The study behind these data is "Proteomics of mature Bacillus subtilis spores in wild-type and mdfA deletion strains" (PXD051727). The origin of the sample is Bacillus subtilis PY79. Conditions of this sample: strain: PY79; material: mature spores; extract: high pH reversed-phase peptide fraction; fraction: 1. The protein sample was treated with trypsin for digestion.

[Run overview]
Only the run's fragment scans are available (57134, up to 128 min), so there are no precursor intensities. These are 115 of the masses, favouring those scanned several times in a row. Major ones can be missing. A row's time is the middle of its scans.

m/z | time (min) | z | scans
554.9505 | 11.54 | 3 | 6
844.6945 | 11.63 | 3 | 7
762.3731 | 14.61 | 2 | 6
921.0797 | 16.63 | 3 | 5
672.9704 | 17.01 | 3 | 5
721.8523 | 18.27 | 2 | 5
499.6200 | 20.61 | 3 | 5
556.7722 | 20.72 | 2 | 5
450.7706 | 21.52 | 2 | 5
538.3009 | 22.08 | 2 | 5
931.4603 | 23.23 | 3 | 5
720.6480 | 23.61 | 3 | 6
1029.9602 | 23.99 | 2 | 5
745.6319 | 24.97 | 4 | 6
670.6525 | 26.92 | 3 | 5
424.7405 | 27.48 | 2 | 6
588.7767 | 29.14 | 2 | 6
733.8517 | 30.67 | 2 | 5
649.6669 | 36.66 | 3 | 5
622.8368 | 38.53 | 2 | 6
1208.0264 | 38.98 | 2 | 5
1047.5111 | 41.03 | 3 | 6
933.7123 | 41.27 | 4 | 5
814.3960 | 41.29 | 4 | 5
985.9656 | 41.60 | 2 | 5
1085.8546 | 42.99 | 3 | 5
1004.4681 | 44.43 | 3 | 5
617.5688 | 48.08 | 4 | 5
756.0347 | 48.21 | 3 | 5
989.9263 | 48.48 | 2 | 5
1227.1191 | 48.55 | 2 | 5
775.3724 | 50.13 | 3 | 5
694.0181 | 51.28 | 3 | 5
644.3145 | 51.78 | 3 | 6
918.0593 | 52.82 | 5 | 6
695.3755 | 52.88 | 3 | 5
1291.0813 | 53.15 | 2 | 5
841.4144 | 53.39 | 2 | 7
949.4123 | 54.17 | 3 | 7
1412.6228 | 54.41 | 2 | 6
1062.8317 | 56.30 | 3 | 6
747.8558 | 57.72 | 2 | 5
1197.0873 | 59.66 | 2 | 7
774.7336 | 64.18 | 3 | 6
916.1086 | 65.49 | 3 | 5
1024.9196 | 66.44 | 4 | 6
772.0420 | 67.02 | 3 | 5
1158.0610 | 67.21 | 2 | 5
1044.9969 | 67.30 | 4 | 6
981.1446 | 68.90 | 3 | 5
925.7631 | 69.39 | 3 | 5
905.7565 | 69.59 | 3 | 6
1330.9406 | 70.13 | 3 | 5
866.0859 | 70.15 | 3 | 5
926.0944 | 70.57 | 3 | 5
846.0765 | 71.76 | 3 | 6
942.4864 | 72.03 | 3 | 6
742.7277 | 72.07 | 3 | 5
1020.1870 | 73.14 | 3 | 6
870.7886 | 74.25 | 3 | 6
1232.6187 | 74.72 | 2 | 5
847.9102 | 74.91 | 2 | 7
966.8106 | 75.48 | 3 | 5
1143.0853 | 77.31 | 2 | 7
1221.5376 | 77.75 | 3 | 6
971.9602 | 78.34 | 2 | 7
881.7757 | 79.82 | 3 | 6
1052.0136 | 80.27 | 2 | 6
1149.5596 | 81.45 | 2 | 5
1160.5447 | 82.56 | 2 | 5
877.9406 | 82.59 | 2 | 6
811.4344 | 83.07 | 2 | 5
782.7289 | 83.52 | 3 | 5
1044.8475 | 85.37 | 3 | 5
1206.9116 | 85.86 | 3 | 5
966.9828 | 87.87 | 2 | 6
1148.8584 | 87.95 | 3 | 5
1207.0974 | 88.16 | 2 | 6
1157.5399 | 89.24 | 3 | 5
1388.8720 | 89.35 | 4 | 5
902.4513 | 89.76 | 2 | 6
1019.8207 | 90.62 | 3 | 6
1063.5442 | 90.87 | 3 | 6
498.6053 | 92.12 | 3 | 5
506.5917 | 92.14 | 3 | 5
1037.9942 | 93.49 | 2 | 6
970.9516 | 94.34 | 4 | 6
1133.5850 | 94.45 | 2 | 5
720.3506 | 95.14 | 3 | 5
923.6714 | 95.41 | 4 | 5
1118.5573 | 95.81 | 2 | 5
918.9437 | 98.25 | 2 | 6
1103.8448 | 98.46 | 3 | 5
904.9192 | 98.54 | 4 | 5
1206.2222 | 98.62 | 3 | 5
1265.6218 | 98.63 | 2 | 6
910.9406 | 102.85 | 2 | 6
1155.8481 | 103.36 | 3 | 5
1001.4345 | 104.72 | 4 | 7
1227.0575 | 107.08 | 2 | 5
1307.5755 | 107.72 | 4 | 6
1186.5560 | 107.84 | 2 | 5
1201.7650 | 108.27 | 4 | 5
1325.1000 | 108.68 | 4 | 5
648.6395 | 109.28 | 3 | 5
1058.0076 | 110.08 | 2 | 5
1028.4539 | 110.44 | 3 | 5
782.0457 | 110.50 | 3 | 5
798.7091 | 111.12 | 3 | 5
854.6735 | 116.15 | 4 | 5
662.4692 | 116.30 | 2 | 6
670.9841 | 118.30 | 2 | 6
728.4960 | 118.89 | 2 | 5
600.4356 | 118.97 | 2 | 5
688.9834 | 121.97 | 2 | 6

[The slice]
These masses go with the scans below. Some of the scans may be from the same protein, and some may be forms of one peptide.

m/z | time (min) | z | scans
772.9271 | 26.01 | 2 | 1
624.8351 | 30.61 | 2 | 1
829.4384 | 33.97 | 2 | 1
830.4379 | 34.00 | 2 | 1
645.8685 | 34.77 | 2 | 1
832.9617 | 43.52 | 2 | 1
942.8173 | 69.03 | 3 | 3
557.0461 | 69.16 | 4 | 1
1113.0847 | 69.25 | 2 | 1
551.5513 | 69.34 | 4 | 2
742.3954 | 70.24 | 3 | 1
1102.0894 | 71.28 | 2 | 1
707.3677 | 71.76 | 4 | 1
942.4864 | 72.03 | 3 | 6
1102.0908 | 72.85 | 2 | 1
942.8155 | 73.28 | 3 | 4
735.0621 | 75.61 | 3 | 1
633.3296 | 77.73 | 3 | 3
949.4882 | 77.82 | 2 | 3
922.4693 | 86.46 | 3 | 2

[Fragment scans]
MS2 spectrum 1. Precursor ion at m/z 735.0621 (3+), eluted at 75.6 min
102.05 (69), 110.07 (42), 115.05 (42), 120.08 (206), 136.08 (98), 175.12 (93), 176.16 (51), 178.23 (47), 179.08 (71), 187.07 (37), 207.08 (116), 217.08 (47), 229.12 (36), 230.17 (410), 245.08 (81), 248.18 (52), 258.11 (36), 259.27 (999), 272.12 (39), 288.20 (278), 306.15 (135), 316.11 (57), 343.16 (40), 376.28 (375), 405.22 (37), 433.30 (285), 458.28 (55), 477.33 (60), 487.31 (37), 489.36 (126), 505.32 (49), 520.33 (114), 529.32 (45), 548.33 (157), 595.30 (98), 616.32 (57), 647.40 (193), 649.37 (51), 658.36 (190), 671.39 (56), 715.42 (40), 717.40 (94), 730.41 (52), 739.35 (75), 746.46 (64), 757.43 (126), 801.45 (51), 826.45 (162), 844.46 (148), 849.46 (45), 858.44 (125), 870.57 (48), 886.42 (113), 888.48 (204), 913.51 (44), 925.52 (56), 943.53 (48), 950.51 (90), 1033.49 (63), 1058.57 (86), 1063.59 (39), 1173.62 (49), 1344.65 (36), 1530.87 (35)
Interpreted peaks:
- y1, 376.28
- y2, 433.30
- y3, 548.33
- y4, 647.40
- y5, 746.46
- b2, 458.28
- b3, 529.32
- b4, 658.36
- b5, 757.43
- b6, 844.46
- b7, 943.53
- b11, 1344.65
- b6-H2O, 826.45
- b7-H2O, 925.52
- internal-VDG, 272.12
- internal-DAE, 316.11
- internal-N(deam)NL, 343.16
- E immonium, 102.05
- whole tag, 230.17
Top candidate: (tmt)-LDAEVSVDGN(deam)NLVVN(deam)GK(tmt)
Conf.: 0.50
Alternative assignments: (tmt)-LDAEVSVDGNN(deam)LVVN(deam)GK(tmt) - 0.50
Source protein: Glyceraldehyde-3-phosphate dehydrogenase 1 (gapA, P09124)

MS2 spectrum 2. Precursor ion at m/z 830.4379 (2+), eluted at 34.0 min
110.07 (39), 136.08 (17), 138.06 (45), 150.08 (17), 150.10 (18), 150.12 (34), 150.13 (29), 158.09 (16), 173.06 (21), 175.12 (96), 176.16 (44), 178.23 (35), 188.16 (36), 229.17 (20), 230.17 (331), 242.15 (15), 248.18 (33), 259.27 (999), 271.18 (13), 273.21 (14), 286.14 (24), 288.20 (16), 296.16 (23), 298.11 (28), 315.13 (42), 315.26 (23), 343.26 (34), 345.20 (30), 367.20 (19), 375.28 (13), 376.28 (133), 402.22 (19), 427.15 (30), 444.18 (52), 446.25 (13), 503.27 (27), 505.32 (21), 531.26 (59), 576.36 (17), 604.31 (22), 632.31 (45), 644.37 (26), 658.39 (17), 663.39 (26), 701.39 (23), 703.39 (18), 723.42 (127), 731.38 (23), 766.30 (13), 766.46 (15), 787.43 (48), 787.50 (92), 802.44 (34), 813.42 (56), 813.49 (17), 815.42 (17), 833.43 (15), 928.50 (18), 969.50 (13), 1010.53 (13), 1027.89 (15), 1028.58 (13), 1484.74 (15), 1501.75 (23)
Interpreted peaks:
- y1, 376.28
- y2, 505.32
- y3, 576.36
- y4, 663.39
- b1, 345.20
- b2, 402.22
- b3, 531.26
- b4, 632.31
- b5, 731.38
- a3, 503.27
- a4, 604.31
- a5, 703.39
- Y immonium, 136.08
- whole tag, 230.17
Top candidate: (tmt)-DGETVTYSAEK(tmt) at M+2
Conf.: 0.90
Source protein: Dihydrolipoyl dehydrogenase (bfmBC, P54533)

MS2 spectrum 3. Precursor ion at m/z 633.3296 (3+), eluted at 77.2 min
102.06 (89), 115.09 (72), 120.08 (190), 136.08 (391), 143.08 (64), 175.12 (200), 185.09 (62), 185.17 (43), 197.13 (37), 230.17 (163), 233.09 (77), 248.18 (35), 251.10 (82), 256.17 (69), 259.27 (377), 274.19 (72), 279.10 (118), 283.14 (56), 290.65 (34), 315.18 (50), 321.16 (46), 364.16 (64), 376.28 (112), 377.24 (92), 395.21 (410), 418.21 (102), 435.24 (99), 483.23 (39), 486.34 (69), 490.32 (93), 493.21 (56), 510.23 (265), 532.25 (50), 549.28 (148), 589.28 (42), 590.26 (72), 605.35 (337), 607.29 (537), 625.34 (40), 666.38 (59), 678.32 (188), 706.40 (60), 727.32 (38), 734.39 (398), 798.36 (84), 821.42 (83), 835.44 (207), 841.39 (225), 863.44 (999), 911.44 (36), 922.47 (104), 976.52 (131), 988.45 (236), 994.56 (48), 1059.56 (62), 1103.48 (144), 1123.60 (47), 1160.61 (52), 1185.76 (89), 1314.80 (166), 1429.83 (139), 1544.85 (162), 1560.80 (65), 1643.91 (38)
Interpreted peaks:
- y1, 175.12
- y3, 395.21
- y4, 510.23
- y5, 607.29
- y7, 821.42
- y8, 922.47
- b1, 377.24
- b2, 490.32
- b3, 605.35
- b4, 734.39
- b5, 863.44
- b6, 976.52
- b12, 1560.80
- y2-NH3, 321.16
- y4-NH3, 493.21
- y5-NH3, 590.26
- b7-H2O, 1059.56
- b8-H2O, 1160.61
- a4, 706.40
- a5, 835.44
- E immonium, 102.06
- F immonium, 120.08
- Y immonium, 136.08
- whole tag, 230.17
Top candidate: (tmt)-FIDEEITTLPN(deam)GYR
Conf.: 0.99
Source protein: Uncharacterized protein YwbC (ywbC, P39586)

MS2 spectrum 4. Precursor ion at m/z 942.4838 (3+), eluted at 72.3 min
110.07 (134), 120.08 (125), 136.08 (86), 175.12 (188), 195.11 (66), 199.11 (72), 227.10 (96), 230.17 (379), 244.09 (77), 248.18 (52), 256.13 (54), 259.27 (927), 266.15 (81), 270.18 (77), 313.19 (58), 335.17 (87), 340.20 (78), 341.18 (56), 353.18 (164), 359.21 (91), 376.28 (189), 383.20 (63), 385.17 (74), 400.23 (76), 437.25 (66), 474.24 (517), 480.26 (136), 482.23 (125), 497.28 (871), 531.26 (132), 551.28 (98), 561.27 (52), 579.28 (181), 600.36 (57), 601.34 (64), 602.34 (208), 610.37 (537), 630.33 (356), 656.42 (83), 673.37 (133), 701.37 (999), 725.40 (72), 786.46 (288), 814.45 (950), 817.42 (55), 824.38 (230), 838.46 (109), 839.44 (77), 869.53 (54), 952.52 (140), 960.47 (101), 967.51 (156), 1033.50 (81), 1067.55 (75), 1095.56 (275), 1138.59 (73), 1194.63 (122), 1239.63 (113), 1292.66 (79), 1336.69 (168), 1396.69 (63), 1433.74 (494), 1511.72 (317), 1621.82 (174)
Interpreted peaks:
- y1, 175.12
- y4, 400.23
- y5, 497.28
- y6, 610.37
- y7, 725.40
- y8, 839.44
- y9, 952.52
- y10, 1067.55
- y11, 1138.59
- y12, 1239.63
- y13, 1336.69
- y14, 1433.74
- b1, 359.21
- b2, 474.24
- b3, 531.26
- b4, 630.33
- b5, 701.37
- b6, 814.45
- y4-NH3, 383.20
- y5-NH3, 480.26
- a4, 602.34
- a5, 673.37
- a6, 786.46
- internal-PP, 195.11
- internal-PT, 199.11
- internal-PE, 227.10
- internal-PAS, 256.13
- internal-PPA, 266.15
- internal-PPAS, 353.18
- internal-ASPE, 385.17
- internal-PASPE, 482.23
- internal-PPASPE, 579.28
- whole tag, 230.17
Top candidate: (tmt)-EN(deam)GVALPPASPEPPTADLNDIPPGAR
Conf.: 0.99
Source protein: Uncharacterized protein YvdQ (yvdQ, O06998)

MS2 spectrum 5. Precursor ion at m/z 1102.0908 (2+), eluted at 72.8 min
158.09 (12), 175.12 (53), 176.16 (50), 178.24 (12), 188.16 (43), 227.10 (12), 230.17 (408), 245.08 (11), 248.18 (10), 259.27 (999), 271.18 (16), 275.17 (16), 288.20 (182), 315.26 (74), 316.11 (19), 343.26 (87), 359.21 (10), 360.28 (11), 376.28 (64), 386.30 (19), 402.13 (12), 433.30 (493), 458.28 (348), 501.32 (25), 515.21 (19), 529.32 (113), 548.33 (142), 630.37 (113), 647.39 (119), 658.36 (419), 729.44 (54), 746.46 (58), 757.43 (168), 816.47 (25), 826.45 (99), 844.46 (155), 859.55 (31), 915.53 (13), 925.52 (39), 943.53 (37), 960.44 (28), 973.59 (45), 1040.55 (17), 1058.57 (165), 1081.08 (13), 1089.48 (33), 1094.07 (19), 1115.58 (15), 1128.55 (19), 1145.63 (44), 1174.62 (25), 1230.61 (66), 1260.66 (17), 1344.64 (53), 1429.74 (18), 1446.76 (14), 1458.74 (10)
Interpreted peaks:
- y1, 376.28
- y2, 433.30
- y3, 548.33
- y4, 647.39
- y5, 746.46
- y6, 859.55
- y7, 973.59
- y9, 1145.63
- y10, 1260.66
- y12, 1446.76
- b1, 343.26
- b2, 458.28
- b3, 529.32
- b4, 658.36
- b5, 757.43
- b6, 844.46
- b7, 943.53
- b9, 1115.58
- b10, 1230.61
- b11, 1344.64
- y4-NH3, 630.37
- y5-NH3, 729.44
- y12-NH3, 1429.74
- b6-H2O, 826.45
- b7-H2O, 925.52
- b8-H2O, 1040.55
- a1, 315.26
- a3, 501.32
- a6, 816.47
- a7, 915.53
- internal-DAE, 316.11
- internal-DGN(deam)N, 402.13
- whole tag, 230.17
Top candidate: (tmt)-LDAEVSVDGN(deam)NLVVN(deam)GK(tmt)
Conf.: 0.99
Source protein: Glyceraldehyde-3-phosphate dehydrogenase 1 (gapA, P09124)

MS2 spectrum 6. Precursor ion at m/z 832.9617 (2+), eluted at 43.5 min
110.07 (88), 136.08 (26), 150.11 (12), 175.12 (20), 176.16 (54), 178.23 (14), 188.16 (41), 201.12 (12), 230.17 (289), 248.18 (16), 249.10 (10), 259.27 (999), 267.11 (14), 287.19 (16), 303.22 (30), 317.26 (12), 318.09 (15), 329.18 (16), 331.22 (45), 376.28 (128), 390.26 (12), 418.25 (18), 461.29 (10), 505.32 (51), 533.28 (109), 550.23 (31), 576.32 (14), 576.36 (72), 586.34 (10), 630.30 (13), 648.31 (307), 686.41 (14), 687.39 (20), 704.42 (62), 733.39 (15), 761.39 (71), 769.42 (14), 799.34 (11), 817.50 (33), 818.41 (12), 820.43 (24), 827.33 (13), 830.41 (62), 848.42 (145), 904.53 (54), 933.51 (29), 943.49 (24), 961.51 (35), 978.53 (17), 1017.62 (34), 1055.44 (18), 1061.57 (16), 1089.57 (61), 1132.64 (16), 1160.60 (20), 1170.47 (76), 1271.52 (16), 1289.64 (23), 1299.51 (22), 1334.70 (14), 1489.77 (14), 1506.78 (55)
Interpreted peaks:
- y1, 376.28
- y2, 505.32
- y3, 576.36
- y4, 704.42
- y5, 817.50
- y6, 904.53
- y7, 1017.62
- y8, 1132.64
- y10, 1334.70
- b1, 331.22
- b2, 418.25
- b3, 533.28
- b4, 648.31
- b5, 761.39
- b6, 848.42
- b7, 961.51
- b8, 1089.57
- b9, 1160.60
- b10, 1289.64
- y4-H2O, 686.41
- y4-NH3, 687.39
- b4-H2O, 630.30
- b6-H2O, 830.41
- b7-H2O, 943.49
- a1, 303.22
- a2, 390.26
- a5, 733.39
- a6, 820.43
- a7, 933.51
- a8, 1061.57
- internal-IS, 201.12
- internal-SDD, 318.09
- internal-SIQ, 329.18
- whole tag, 230.17
Top candidate: (tmt)-TSDDISIQAEK(tmt)
Conf.: 0.99
Source protein: Dihydrolipoyl dehydrogenase (bfmBC, P54533)

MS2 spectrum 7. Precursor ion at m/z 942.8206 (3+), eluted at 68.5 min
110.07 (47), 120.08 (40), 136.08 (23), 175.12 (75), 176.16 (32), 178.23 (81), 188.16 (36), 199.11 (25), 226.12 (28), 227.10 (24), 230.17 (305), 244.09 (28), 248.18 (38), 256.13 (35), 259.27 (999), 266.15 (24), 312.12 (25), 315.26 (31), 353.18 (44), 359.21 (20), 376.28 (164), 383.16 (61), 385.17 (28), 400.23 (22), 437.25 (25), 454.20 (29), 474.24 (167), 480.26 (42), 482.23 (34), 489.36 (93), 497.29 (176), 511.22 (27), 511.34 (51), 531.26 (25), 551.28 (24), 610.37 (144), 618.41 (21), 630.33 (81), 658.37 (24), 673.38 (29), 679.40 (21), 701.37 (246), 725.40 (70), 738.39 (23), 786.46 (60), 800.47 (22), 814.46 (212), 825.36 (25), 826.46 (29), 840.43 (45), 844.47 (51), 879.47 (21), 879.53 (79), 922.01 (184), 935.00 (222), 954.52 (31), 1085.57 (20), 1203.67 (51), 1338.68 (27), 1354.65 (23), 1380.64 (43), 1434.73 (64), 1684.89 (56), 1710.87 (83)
Relative to scan 4, the neutral mass is about 1.01 Da heavier. Shared peaks include scan 4's b4, b5, b6, y1, y4, y5, y6 and y7. Moved by the same mass: scan 4's y14 to 1434.73.
Interpreted peaks:
- y1, 175.12
- y4, 400.23
- y5, 497.29
- y6, 610.37
- y7, 725.40
- y8, 840.43
- y14, 1434.73
- b1, 359.21
- b2, 474.24
- b3, 531.26
- b4, 630.33
- b5, 701.37
- b6, 814.46
- y5-NH3, 480.26
- a5, 673.38
- a6, 786.46
- internal-PGA, 226.12
- internal-PAS, 256.13
- internal-PPA, 266.15
- internal-PPAS, 353.18
- internal-ASPE, 385.17
- internal-PASPE, 482.23
- whole tag, 230.17
Top candidate: (tmt)-EN(deam)GVALPPASPEPPTADLN(deam)DIPPGAR
Conf.: 0.98
Source protein: Uncharacterized protein YvdQ (yvdQ, O06998)

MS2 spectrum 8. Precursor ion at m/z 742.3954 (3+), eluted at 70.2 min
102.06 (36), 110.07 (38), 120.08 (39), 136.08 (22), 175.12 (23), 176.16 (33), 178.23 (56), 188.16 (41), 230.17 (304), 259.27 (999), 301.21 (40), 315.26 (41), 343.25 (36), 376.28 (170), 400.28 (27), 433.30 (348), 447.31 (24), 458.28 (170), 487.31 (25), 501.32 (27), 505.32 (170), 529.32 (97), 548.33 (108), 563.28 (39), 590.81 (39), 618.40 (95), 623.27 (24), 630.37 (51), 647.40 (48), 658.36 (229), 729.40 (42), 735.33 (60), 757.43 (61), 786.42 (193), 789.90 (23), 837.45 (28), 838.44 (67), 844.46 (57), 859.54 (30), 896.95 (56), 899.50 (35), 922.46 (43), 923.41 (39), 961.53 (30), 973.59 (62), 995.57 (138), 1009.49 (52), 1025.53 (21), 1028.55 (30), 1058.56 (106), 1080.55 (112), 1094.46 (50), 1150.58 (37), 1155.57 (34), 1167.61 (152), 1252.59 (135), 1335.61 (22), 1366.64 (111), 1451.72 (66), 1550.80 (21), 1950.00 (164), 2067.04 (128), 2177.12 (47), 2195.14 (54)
Interpreted peaks: nothing assigned
Top candidate: no peptide assigned

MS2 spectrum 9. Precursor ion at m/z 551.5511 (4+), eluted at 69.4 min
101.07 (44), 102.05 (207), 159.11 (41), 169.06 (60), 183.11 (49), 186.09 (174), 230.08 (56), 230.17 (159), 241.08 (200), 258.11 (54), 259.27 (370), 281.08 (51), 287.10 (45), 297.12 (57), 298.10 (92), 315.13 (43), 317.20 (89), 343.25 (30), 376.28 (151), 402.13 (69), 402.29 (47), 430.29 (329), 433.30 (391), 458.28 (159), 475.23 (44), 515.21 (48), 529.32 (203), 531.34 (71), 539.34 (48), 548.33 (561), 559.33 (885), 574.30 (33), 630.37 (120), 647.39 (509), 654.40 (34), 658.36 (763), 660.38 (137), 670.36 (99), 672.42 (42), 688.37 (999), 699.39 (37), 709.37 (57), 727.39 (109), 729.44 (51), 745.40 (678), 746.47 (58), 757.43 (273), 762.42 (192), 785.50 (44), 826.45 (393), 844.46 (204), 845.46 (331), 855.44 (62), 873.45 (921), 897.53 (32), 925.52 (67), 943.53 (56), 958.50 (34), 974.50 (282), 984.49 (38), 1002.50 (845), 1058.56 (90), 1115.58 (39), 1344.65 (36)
Same neutral mass as scan 5, in a different charge state, but 3 min earlier. A modification may sit on another residue here, which would move the fragments between the two sites. Shared peaks include scan 5's b7, b9, b11, y1, y2, y3, y4 and y5.
Interpreted peaks:
- y1, 376.28
- y2, 433.30
- y3, 548.33
- y4, 647.39
- y5, 746.47
- y15²⁺, 873.45
- b1, 343.25
- b2, 458.28
- b3, 529.32
- b4, 658.36
- b5, 757.43
- b6, 844.46
- b7, 943.53
- b8, 1058.56
- b9, 1115.58
- b11, 1344.65
- y4-NH3, 630.37
- y5-NH3, 729.44
- b6-H2O, 826.45
- b7-H2O, 925.52
- a2, 430.29
- internal-NN(deam), 230.08
- internal-DGN, 287.10
- internal-DGNN(deam), 402.13
- E immonium, 102.05
- whole tag, 230.17
Top candidate: (tmt)-LDAEVSVDGNN(deam)LVVN(deam)GK(tmt)
Conf.: 0.55
Alternative assignments: (tmt)-LDAEVSVDGN(deam)NLVVN(deam)GK(tmt) - 0.45
Source protein: Glyceraldehyde-3-phosphate dehydrogenase 1 (gapA, P09124)

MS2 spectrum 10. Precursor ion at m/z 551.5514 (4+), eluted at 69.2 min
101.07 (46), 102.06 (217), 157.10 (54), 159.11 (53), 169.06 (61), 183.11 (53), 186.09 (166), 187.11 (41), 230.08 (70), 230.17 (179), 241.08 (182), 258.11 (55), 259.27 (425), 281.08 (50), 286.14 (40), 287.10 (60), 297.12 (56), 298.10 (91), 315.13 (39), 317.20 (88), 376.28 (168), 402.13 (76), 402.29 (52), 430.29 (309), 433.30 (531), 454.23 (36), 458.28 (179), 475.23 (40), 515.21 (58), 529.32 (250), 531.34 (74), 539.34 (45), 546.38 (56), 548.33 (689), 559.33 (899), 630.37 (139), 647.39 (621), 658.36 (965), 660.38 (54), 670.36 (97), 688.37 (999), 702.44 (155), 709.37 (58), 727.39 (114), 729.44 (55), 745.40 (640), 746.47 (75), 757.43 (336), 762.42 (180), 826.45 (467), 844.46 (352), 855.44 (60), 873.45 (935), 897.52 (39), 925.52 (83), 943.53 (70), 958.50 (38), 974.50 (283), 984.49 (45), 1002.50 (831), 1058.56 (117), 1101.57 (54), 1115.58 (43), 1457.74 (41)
Same neutral mass as scan 5, at another charge, but 4 min earlier. A modification may sit on another residue here, which would move the fragments between the two sites. Shared peaks include that scan's b6, b7, b9, y1, y2, y3, y4 and y5.
Interpreted peaks:
- y1, 376.28
- y2, 433.30
- y3, 548.33
- y4, 647.39
- y5, 746.47
- b2, 458.28
- b3, 529.32
- b4, 658.36
- b5, 757.43
- b6, 844.46
- b7, 943.53
- b8, 1058.56
- b9, 1115.58
- b12, 1457.74
- y4-NH3, 630.37
- y5-NH3, 729.44
- b6-H2O, 826.45
- b7-H2O, 925.52
- a2, 430.29
- internal-VS-CO, 159.11
- internal-VS, 187.11
- internal-NN(deam), 230.08
- internal-DGN, 287.10
- internal-DGNN(deam), 402.13
- E immonium, 102.06
- whole tag, 230.17
Top candidate: (tmt)-LDAEVSVDGNN(deam)LVVN(deam)GK(tmt)
Conf.: 0.55
Alternative assignments: (tmt)-LDAEVSVDGN(deam)NLVVN(deam)GK(tmt) - 0.40
Source protein: Glyceraldehyde-3-phosphate dehydrogenase 1 (gapA, P09124)

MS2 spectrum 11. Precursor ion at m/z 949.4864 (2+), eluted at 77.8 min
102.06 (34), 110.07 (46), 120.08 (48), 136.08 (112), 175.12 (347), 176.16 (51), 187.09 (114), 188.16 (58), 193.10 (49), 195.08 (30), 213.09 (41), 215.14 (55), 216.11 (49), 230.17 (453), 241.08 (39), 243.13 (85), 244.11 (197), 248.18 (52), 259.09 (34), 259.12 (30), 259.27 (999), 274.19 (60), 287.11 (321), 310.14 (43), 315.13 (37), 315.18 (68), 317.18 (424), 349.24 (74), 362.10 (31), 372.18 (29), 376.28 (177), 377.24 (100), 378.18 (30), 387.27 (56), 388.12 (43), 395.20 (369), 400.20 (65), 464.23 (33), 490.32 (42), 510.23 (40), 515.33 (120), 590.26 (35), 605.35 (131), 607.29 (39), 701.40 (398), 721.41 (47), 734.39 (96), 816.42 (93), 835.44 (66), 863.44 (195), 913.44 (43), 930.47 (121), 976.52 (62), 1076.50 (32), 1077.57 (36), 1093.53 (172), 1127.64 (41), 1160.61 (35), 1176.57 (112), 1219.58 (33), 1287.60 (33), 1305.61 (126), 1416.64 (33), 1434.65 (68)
Same neutral mass as scan 3, at another charge. Shared peaks include that scan's b3, b4, b5, b6, y1, y3, y4 and y5.
Interpreted peaks:
- y1, 175.12
- y3, 395.20
- y4, 510.23
- y5, 607.29
- b1, 377.24
- b2, 490.32
- b3, 605.35
- b4, 734.39
- b5, 863.44
- b6, 976.52
- b7, 1077.57
- y3-NH3, 378.18
- y5-NH3, 590.26
- b8-H2O, 1160.61
- a1, 349.24
- a5, 835.44
- internal-EEI, 372.18
- E immonium, 102.06
- F immonium, 120.08
- Y immonium, 136.08
- whole tag, 230.17
Top candidate: (tmt)-FIDEEITTLPN(deam)GYR
Conf.: 0.99
Source protein: Uncharacterized protein YwbC (ywbC, P39586)

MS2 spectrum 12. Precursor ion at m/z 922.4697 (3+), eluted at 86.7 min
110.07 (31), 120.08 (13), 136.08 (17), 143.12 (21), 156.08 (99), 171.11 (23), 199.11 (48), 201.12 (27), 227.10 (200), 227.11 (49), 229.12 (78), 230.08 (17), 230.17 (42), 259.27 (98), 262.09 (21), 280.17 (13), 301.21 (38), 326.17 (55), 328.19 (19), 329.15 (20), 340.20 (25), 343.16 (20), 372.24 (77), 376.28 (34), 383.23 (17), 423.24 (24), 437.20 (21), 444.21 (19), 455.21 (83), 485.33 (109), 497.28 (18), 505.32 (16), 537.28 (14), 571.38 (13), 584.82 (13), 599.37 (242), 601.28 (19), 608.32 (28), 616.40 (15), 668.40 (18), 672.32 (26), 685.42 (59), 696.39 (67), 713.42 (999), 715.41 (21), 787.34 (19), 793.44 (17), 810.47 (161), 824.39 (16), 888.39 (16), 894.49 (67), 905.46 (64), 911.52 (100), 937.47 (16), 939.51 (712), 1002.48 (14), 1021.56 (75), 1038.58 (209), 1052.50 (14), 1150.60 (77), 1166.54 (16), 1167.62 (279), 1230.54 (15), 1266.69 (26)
Interpreted peaks:
- y1, 156.08
- y2, 227.11
- y3, 340.20
- y5, 601.28
- y6, 672.32
- y7, 787.34
- y8, 888.39
- y11, 1230.54
- b1, 301.21
- b2, 372.24
- b3, 485.33
- b4, 599.37
- b5, 713.42
- b6, 810.47
- b7, 939.51
- b8, 1038.58
- b9, 1167.62
- b10, 1266.69
- y4-CH4SO, 423.24
- y5-CH4SO, 537.28
- y6-CH4SO, 608.32
- y8-CH4SO, 824.39
- y9-CH4SO, 937.47
- y10-CH4SO, 1052.50
- b5-NH3, 696.39
- b6-NH3, 793.44
- b8-NH3, 1021.56
- b9-NH3, 1150.60
- a4, 571.38
- a5, 685.42
- a7, 911.52
- internal-VA-CO, 143.12
- internal-VA, 171.11
- internal-PE-CO, 199.11
- internal-EV-CO, 201.12
- internal-PE, 227.10
- internal-EV, 229.12
- internal-ND, 230.08
- internal-NM(ox), 262.09
- internal-PEV, 326.17
- internal-VEV, 328.19
- internal-VND, 329.15
- internal-NDL, 343.16
- internal-NDLT, 444.21
- internal-PEVE, 455.21
- H immonium, 110.07
- whole tag, 230.17
Top candidate: (tmt)-AALNNPEVEVVAVNDLTDANM(ox)LAH
Conf.: 0.99
Source protein: Glyceraldehyde-3-phosphate dehydrogenase 1 (gapA, P09124)

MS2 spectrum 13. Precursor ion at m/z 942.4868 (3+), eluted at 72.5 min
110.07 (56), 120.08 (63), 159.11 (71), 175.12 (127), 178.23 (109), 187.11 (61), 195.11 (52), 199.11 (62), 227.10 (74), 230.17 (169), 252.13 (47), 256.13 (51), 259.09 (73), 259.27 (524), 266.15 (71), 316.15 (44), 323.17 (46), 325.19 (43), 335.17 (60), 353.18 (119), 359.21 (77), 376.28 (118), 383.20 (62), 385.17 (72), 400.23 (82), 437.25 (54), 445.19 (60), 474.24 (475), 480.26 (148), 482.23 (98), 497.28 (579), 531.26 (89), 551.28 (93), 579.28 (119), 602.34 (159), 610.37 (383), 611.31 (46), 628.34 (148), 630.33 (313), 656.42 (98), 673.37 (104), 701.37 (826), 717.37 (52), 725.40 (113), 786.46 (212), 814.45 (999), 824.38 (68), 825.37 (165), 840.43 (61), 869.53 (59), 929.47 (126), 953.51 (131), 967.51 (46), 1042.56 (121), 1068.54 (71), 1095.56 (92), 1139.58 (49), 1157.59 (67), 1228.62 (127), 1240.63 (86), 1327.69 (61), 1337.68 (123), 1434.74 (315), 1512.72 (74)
Same precursor as scan 4 and at about the same time. The peaks in common include that scan's b4, b5, b6, y1, y4, y5, y6 and y7.
Interpreted peaks:
- y1, 175.12
- y4, 400.23
- y5, 497.28
- y6, 610.37
- y7, 725.40
- y14²⁺, 717.37
- b1, 359.21
- b2, 474.24
- b3, 531.26
- b4, 630.33
- b5, 701.37
- b6, 814.45
- y4-NH3, 383.20
- y5-NH3, 480.26
- y12-H2O²⁺, 611.31
- a4, 602.34
- a5, 673.37
- a6, 786.46
- internal-PP, 195.11
- internal-PT, 199.11
- internal-PE, 227.10
- internal-PPG, 252.13
- internal-PAS, 256.13
- internal-PPA, 266.15
- internal-PPGA, 323.17
- internal-PPAS, 353.18
- internal-ASPE, 385.17
- internal-PASPE, 482.23
- internal-PPASPE, 579.28
- whole tag, 230.17
Top candidate: (tmt)-EN(deam)GVALPPASPEPPTADLNDIPPGAR
Conf.: 0.90
Source protein: Uncharacterized protein YvdQ (yvdQ, O06998)

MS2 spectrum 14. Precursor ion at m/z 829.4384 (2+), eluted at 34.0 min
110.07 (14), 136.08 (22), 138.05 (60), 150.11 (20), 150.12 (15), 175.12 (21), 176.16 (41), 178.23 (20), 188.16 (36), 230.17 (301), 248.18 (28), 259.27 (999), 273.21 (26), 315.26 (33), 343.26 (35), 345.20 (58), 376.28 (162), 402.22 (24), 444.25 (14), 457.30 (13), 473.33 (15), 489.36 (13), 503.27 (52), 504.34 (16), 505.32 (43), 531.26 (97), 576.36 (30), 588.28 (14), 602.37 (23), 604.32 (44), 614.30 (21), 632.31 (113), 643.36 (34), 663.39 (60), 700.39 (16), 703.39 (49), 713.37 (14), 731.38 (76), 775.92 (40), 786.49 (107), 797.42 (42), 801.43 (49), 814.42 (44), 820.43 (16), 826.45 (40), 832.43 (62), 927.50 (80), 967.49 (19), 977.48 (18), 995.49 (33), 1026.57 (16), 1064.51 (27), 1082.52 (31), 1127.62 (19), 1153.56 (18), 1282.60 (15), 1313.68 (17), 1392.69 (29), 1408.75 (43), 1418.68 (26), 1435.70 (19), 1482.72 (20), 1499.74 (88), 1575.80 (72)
Interpreted peaks:
- y1, 376.28
- y2, 505.32
- y3, 576.36
- y4, 663.39
- y5, 826.45
- y6, 927.50
- y7, 1026.57
- y8, 1127.62
- y10, 1313.68
- b1, 345.20
- b2, 402.22
- b3, 531.26
- b4, 632.31
- b5, 731.38
- b6, 832.43
- b7, 995.49
- b8, 1082.52
- b9, 1153.56
- b10, 1282.60
- b4-H2O, 614.30
- b5-H2O, 713.37
- b6-H2O, 814.42
- b7-H2O, 977.48
- b8-H2O, 1064.51
- a3, 503.27
- a4, 604.32
- a5, 703.39
- a7, 967.49
- p-H2O²⁺, 820.43
- Y immonium, 136.08
- whole tag, 230.17
Top candidate: (tmt)-DGETVTYSAEK(tmt)
Conf.: 0.99
Source protein: Dihydrolipoyl dehydrogenase (bfmBC, P54533)

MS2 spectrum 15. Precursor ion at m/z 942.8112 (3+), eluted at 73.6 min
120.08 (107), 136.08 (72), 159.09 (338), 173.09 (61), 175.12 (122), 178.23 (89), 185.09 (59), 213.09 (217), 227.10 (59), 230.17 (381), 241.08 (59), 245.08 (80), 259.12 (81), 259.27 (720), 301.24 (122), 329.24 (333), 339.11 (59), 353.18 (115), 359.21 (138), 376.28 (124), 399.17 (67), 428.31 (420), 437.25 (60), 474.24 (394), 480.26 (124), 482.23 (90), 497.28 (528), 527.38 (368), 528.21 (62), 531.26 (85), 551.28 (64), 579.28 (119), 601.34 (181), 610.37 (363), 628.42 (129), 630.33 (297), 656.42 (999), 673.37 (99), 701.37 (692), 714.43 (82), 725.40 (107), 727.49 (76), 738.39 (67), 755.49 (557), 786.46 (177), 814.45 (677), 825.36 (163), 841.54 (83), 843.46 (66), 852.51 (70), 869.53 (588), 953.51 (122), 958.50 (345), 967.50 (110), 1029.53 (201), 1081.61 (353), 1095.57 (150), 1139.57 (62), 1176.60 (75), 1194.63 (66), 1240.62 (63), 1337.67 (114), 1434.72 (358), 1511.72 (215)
Same precursor as scan 7, but 5 min later. Shared peaks include scan 7's b4, b5, b6, y1, y5, y6, y7 and y14.
Interpreted peaks:
- y1, 175.12
- y5, 497.28
- y6, 610.37
- y7, 725.40
- y9, 953.51
- y11, 1139.57
- y12, 1240.62
- y13, 1337.67
- y14, 1434.72
- b1, 359.21
- b2, 474.24
- b3, 531.26
- b4, 630.33
- b5, 701.37
- b6, 814.45
- y5-NH3, 480.26
- a5, 673.37
- a6, 786.46
- internal-PPAS, 353.18
- internal-PASPE, 482.23
- internal-PPASPE, 579.28
- whole tag, 230.17
Top candidate: (tmt)-EN(deam)GVALPPASPEPPTADLN(deam)DIPPGAR
Conf.: 0.99
Source protein: Uncharacterized protein YvdQ (yvdQ, O06998)

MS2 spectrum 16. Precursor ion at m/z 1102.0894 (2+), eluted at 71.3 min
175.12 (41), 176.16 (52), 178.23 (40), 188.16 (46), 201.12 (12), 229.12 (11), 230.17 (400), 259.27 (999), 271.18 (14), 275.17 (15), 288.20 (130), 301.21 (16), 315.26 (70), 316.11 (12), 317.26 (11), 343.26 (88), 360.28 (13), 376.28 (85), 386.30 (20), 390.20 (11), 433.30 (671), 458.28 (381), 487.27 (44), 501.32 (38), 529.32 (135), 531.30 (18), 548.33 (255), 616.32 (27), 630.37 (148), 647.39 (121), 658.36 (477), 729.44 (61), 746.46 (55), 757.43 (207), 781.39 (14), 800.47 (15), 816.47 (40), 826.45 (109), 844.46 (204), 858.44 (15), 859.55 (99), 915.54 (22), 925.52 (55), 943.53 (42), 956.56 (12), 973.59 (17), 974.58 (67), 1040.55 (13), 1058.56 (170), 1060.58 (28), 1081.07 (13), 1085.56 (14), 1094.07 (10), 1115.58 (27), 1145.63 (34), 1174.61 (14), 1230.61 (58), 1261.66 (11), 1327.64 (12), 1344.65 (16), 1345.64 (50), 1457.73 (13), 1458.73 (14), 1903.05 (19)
Same precursor as scan 5, but 2 min earlier. Recurring here: scan 5's b11, y1, y2, y3, y4, y5, y6 and y7.
Interpreted peaks:
- y1, 376.28
- y2, 433.30
- y3, 548.33
- y4, 647.39
- y5, 746.46
- y6, 859.55
- y7, 973.59
- b1, 343.26
- b2, 458.28
- b3, 529.32
- b4, 658.36
- b5, 757.43
- b6, 844.46
- b7, 943.53
- b8, 1058.56
- b9, 1115.58
- b10, 1230.61
- b11, 1344.65
- b12, 1457.73
- y3-NH3, 531.30
- y4-NH3, 630.37
- y5-NH3, 729.44
- y7-NH3, 956.56
- b6-H2O, 826.45
- b7-H2O, 925.52
- b8-H2O, 1040.55
- a1, 315.26
- a3, 501.32
- a6, 816.47
- a7, 915.54
- internal-EV-CO, 201.12
- internal-EV, 229.12
- internal-DAE, 316.11
- whole tag, 230.17
- b12 iso1, 1458.73
Top candidate: (tmt)-LDAEVSVDGN(deam)NLVVN(deam)GK(tmt)
Conf.: 0.98
Source protein: Glyceraldehyde-3-phosphate dehydrogenase 1 (gapA, P09124)

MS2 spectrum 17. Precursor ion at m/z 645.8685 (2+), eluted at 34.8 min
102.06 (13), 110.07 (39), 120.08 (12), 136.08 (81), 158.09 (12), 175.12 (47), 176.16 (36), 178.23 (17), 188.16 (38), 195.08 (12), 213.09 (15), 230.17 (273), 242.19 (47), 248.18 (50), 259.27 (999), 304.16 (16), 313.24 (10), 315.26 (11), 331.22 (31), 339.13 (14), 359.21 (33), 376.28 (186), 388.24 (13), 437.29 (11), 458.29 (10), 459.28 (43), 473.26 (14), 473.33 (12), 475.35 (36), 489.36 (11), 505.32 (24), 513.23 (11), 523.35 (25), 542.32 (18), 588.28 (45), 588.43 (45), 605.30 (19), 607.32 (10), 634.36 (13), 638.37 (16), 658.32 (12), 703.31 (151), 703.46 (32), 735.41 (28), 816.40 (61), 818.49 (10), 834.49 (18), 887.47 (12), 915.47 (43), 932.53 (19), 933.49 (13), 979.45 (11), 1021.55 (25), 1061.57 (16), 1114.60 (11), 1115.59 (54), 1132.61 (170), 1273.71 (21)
Interpreted peaks:
- y1, 376.28
- y2, 475.35
- y3, 588.43
- y4, 703.46
- y5, 818.49
- y6, 932.53
- b1, 359.21
- b2, 473.26
- b3, 588.28
- b4, 703.31
- b5, 816.40
- b6, 915.47
- a1, 331.22
- a6, 887.47
- E immonium, 102.06
- whole tag, 230.17
Top candidate: (tmt)-ENDDLVK(tmt)
Conf.: 0.99
Source protein: Spore germination protein A1 (gerAA, P07868)

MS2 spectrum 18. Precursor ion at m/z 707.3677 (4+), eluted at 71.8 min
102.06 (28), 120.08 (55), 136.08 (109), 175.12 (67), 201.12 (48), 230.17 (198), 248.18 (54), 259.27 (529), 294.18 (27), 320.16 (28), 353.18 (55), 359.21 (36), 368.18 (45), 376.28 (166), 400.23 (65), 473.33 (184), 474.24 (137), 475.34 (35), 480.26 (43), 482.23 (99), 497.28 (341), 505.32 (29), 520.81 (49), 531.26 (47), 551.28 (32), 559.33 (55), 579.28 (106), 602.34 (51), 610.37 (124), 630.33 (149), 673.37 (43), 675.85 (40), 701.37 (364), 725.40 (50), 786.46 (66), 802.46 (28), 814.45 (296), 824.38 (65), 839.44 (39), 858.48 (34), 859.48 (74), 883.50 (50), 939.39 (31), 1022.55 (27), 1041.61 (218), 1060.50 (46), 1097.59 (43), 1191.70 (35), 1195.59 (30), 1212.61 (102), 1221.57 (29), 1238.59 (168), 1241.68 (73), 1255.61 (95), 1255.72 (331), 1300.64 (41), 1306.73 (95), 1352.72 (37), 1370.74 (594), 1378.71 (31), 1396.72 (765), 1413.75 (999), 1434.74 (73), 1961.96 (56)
Interpreted peaks:
- y1, 175.12
- y4, 400.23
- y5, 497.28
- y6, 610.37
- y7, 725.40
- y8, 839.44
- b1, 359.21
- b2, 474.24
- b3, 531.26
- b4, 630.33
- b5, 701.37
- b6, 814.45
- y5-NH3, 480.26
- a4, 602.34
- a5, 673.37
- a6, 786.46
- internal-PPAS, 353.18
- internal-PASPE, 482.23
- internal-PPASPE, 579.28
- E immonium, 102.06
- whole tag, 230.17
Top candidate: (tmt)-EN(deam)GVALPPASPEPPTADLNDIPPGAR at M+1
Conf.: 0.90
Source protein: Uncharacterized protein YvdQ (yvdQ, O06998)

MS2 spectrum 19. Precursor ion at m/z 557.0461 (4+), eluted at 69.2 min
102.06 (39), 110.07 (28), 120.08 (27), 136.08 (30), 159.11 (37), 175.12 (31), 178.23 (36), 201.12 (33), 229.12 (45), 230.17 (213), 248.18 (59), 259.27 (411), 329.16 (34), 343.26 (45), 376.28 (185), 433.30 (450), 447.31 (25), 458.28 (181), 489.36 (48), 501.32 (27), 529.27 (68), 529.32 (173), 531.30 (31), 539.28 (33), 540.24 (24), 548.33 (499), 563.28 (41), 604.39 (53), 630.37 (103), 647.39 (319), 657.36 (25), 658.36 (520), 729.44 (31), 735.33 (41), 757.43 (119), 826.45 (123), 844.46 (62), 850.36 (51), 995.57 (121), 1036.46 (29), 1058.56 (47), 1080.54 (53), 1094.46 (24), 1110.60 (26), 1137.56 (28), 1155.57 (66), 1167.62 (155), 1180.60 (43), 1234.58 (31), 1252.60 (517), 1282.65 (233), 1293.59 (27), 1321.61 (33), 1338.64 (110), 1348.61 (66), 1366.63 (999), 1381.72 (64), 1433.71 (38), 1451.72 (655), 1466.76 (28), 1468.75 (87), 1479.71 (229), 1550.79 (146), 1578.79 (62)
Interpreted peaks: nothing assigned
Top candidate: none found

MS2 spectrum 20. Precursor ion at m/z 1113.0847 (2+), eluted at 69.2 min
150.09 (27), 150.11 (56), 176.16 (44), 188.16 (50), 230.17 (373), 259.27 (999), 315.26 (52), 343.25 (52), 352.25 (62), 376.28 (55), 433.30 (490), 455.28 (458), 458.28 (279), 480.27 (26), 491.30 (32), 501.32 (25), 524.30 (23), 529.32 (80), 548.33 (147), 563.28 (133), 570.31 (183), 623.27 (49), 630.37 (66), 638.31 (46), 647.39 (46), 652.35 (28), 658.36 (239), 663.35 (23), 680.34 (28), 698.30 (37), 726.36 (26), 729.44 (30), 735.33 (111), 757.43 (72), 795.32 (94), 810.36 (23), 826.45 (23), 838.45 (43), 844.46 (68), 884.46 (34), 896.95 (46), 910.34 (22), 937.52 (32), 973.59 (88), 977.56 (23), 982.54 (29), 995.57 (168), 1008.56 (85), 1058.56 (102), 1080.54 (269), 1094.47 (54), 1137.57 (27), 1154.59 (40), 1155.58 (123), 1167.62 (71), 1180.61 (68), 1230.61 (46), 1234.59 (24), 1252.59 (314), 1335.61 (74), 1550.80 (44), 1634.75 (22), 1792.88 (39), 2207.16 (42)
Interpreted peaks: nothing assigned
Top candidate: unknown

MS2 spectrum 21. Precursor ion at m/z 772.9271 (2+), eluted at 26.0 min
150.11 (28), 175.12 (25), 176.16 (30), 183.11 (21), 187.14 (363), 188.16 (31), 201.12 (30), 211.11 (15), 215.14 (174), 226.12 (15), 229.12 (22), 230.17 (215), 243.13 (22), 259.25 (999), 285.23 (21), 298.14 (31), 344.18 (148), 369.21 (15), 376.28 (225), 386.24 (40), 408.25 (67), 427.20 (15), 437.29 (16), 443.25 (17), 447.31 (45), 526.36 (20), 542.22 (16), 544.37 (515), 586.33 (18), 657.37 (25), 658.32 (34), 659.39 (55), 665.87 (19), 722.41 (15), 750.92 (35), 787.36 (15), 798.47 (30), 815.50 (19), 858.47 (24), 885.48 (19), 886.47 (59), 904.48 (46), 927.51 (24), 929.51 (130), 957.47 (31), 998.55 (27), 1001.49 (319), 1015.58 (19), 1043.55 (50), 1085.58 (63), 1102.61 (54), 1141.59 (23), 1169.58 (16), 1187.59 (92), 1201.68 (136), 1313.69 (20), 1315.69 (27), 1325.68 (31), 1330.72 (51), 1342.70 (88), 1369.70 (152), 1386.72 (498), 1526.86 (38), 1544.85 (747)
Interpreted peaks:
- y1, 376.28
- y2, 447.31
- y3, 544.37
- y4, 659.39
- y5, 815.50
- y7, 1015.58
- y8, 1102.61
- y9, 1201.68
- y10, 1330.72
- y10²⁺, 665.87
- y11²⁺, 722.41
- b2, 215.14
- b3, 344.18
- b4, 443.25
- b8, 886.47
- b9, 1001.49
- b11, 1169.58
- y3-H2O, 526.36
- y5-NH3, 798.47
- y6-NH3, 927.51
- y7-NH3, 998.55
- y8-NH3, 1085.58
- y10-NH3, 1313.69
- a2, 187.14
- a8, 858.47
- a11, 1141.59
- p, 1544.85
- whole tag, 230.17
Top candidate: TIEVSAERDPAK(tmt)
Conf.: 0.99
Source protein: Glyceraldehyde-3-phosphate dehydrogenase 1 (gapA, P09124)

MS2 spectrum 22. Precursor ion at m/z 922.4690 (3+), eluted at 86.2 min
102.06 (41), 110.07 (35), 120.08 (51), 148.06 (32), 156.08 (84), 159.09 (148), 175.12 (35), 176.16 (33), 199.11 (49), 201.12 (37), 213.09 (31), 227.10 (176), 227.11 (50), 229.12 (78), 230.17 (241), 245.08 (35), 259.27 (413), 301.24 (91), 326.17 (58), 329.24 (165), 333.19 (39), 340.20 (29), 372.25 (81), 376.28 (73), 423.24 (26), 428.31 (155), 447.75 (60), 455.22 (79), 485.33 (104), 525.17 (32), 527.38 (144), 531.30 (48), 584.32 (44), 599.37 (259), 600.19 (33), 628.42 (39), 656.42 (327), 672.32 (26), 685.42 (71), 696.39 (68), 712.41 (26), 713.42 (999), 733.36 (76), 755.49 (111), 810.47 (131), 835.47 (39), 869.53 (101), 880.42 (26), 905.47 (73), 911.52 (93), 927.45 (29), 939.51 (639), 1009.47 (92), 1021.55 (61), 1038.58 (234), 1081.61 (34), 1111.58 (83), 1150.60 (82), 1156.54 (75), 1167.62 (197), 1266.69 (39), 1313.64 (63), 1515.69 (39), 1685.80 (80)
Same precursor as scan 12. Shared peaks include scan 12's b7, b8, b9, b10, y1, y2, y3 and y6.
Interpreted peaks:
- y1, 156.08
- y2, 227.11
- y3, 340.20
- y6, 672.32
- b2, 372.25
- b3, 485.33
- b4, 599.37
- b5, 713.42
- b6, 810.47
- b7, 939.51
- b8, 1038.58
- b9, 1167.62
- b10, 1266.69
- y4-CH4SO, 423.24
- b5-NH3, 696.39
- b8-NH3, 1021.55
- b9-NH3, 1150.60
- a5, 685.42
- a7, 911.52
- internal-PE-CO, 199.11
- internal-EV-CO, 201.12
- internal-PE, 227.10
- internal-EV, 229.12
- internal-PEV, 326.17
- internal-PEVE, 455.22
- E immonium, 102.06
- H immonium, 110.07
- whole tag, 230.17
Top candidate: (tmt)-AALNNPEVEVVAVNDLTDANM(ox)LAH
Conf.: 0.99
Source protein: Glyceraldehyde-3-phosphate dehydrogenase 1 (gapA, P09124)

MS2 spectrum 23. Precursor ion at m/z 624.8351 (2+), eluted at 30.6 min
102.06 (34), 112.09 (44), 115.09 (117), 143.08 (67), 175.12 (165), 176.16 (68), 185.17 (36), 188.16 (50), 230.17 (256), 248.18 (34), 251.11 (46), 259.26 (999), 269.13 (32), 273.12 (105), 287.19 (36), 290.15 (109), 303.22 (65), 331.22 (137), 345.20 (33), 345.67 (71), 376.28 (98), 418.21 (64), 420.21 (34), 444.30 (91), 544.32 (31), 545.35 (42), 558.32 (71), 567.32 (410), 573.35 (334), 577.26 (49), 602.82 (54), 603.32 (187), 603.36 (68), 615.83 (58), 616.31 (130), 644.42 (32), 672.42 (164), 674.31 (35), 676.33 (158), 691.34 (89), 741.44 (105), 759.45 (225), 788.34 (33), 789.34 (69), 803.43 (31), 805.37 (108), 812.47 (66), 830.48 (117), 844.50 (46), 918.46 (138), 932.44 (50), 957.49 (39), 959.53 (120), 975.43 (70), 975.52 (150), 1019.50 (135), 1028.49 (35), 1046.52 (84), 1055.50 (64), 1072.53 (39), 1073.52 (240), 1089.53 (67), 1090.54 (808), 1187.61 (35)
Interpreted peaks:
- y2, 290.15
- y5, 577.26
- y6, 676.33
- y7, 805.37
- y8, 918.46
- b1, 331.22
- b2, 444.30
- b3, 573.35
- b4, 672.42
- b5, 759.45
- b6, 830.48
- b7, 959.53
- b8²⁺, 558.32
- y2-NH3, 273.12
- y7-NH3, 788.34
- b5-H2O, 741.44
- b6-H2O, 812.47
- a1, 303.22
- a3, 545.35
- a4, 644.42
- p-H2O²⁺, 615.83
- E immonium, 102.06
- R-NH3 immonium, 112.09
- whole tag, 230.17
Top candidate: (tmt)-TIEVSAERD
Conf.: 0.99
Source protein: Glyceraldehyde-3-phosphate dehydrogenase 1 (gapA, P09124)

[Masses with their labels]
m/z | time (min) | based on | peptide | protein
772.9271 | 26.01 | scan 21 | TIEVSAERDPAK(tmt) | gapA
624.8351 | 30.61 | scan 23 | (tmt)-TIEVSAERD | gapA
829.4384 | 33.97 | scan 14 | (tmt)-DGETVTYSAEK(tmt) | bfmBC
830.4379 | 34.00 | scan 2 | (tmt)-DGETVTYSAEK(tmt) at M+2 | bfmBC
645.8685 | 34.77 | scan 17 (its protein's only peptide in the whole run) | (tmt)-ENDDLVK(tmt) | gerAA (rests on one peptide)
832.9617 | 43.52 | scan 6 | (tmt)-TSDDISIQAEK(tmt) | bfmBC
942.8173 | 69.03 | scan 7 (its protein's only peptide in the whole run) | (tmt)-EN(deam)GVALPPASPEPPTADLN(deam)DIPPGAR | yvdQ (rests on one peptide)
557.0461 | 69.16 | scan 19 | unknown | -
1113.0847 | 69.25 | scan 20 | unknown | -
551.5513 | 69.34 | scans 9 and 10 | (tmt)-LDAEVSVDGNN(deam)LVVN(deam)GK(tmt) (site uncertain) | gapA
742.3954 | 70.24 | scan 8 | unknown | -
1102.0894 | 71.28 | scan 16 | (tmt)-LDAEVSVDGN(deam)NLVVN(deam)GK(tmt) | gapA
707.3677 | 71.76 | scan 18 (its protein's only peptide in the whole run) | (tmt)-EN(deam)GVALPPASPEPPTADLNDIPPGAR at M+1 | yvdQ (rests on one peptide)
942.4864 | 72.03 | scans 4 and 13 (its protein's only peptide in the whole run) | (tmt)-EN(deam)GVALPPASPEPPTADLNDIPPGAR | yvdQ (rests on one peptide)
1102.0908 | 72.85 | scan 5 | (tmt)-LDAEVSVDGN(deam)NLVVN(deam)GK(tmt) | gapA
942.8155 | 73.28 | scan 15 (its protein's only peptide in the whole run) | (tmt)-EN(deam)GVALPPASPEPPTADLN(deam)DIPPGAR | yvdQ (rests on one peptide)
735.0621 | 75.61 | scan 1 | (tmt)-LDAEVSVDGN(deam)NLVVN(deam)GK(tmt) (site uncertain) | gapA
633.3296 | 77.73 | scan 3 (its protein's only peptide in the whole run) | (tmt)-FIDEEITTLPN(deam)GYR | ywbC (rests on one peptide)
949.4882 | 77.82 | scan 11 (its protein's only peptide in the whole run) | (tmt)-FIDEEITTLPN(deam)GYR | ywbC (rests on one peptide)
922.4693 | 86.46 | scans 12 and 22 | (tmt)-AALNNPEVEVVAVNDLTDANM(ox)LAH | gapA

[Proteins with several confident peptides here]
- Scans 1, 5, 9, 10, 12, 16, 21, 22 and 23: 4 peptides of Glyceraldehyde-3-phosphate dehydrogenase 1 (gapA, P09124). These scans cover residues 20-43 and 54-82 of its 335 residues.
- Scans 2, 6 and 14: 2 peptides of Dihydrolipoyl dehydrogenase (bfmBC, P54533). These scans cover residues 253-274 of its 474 residues.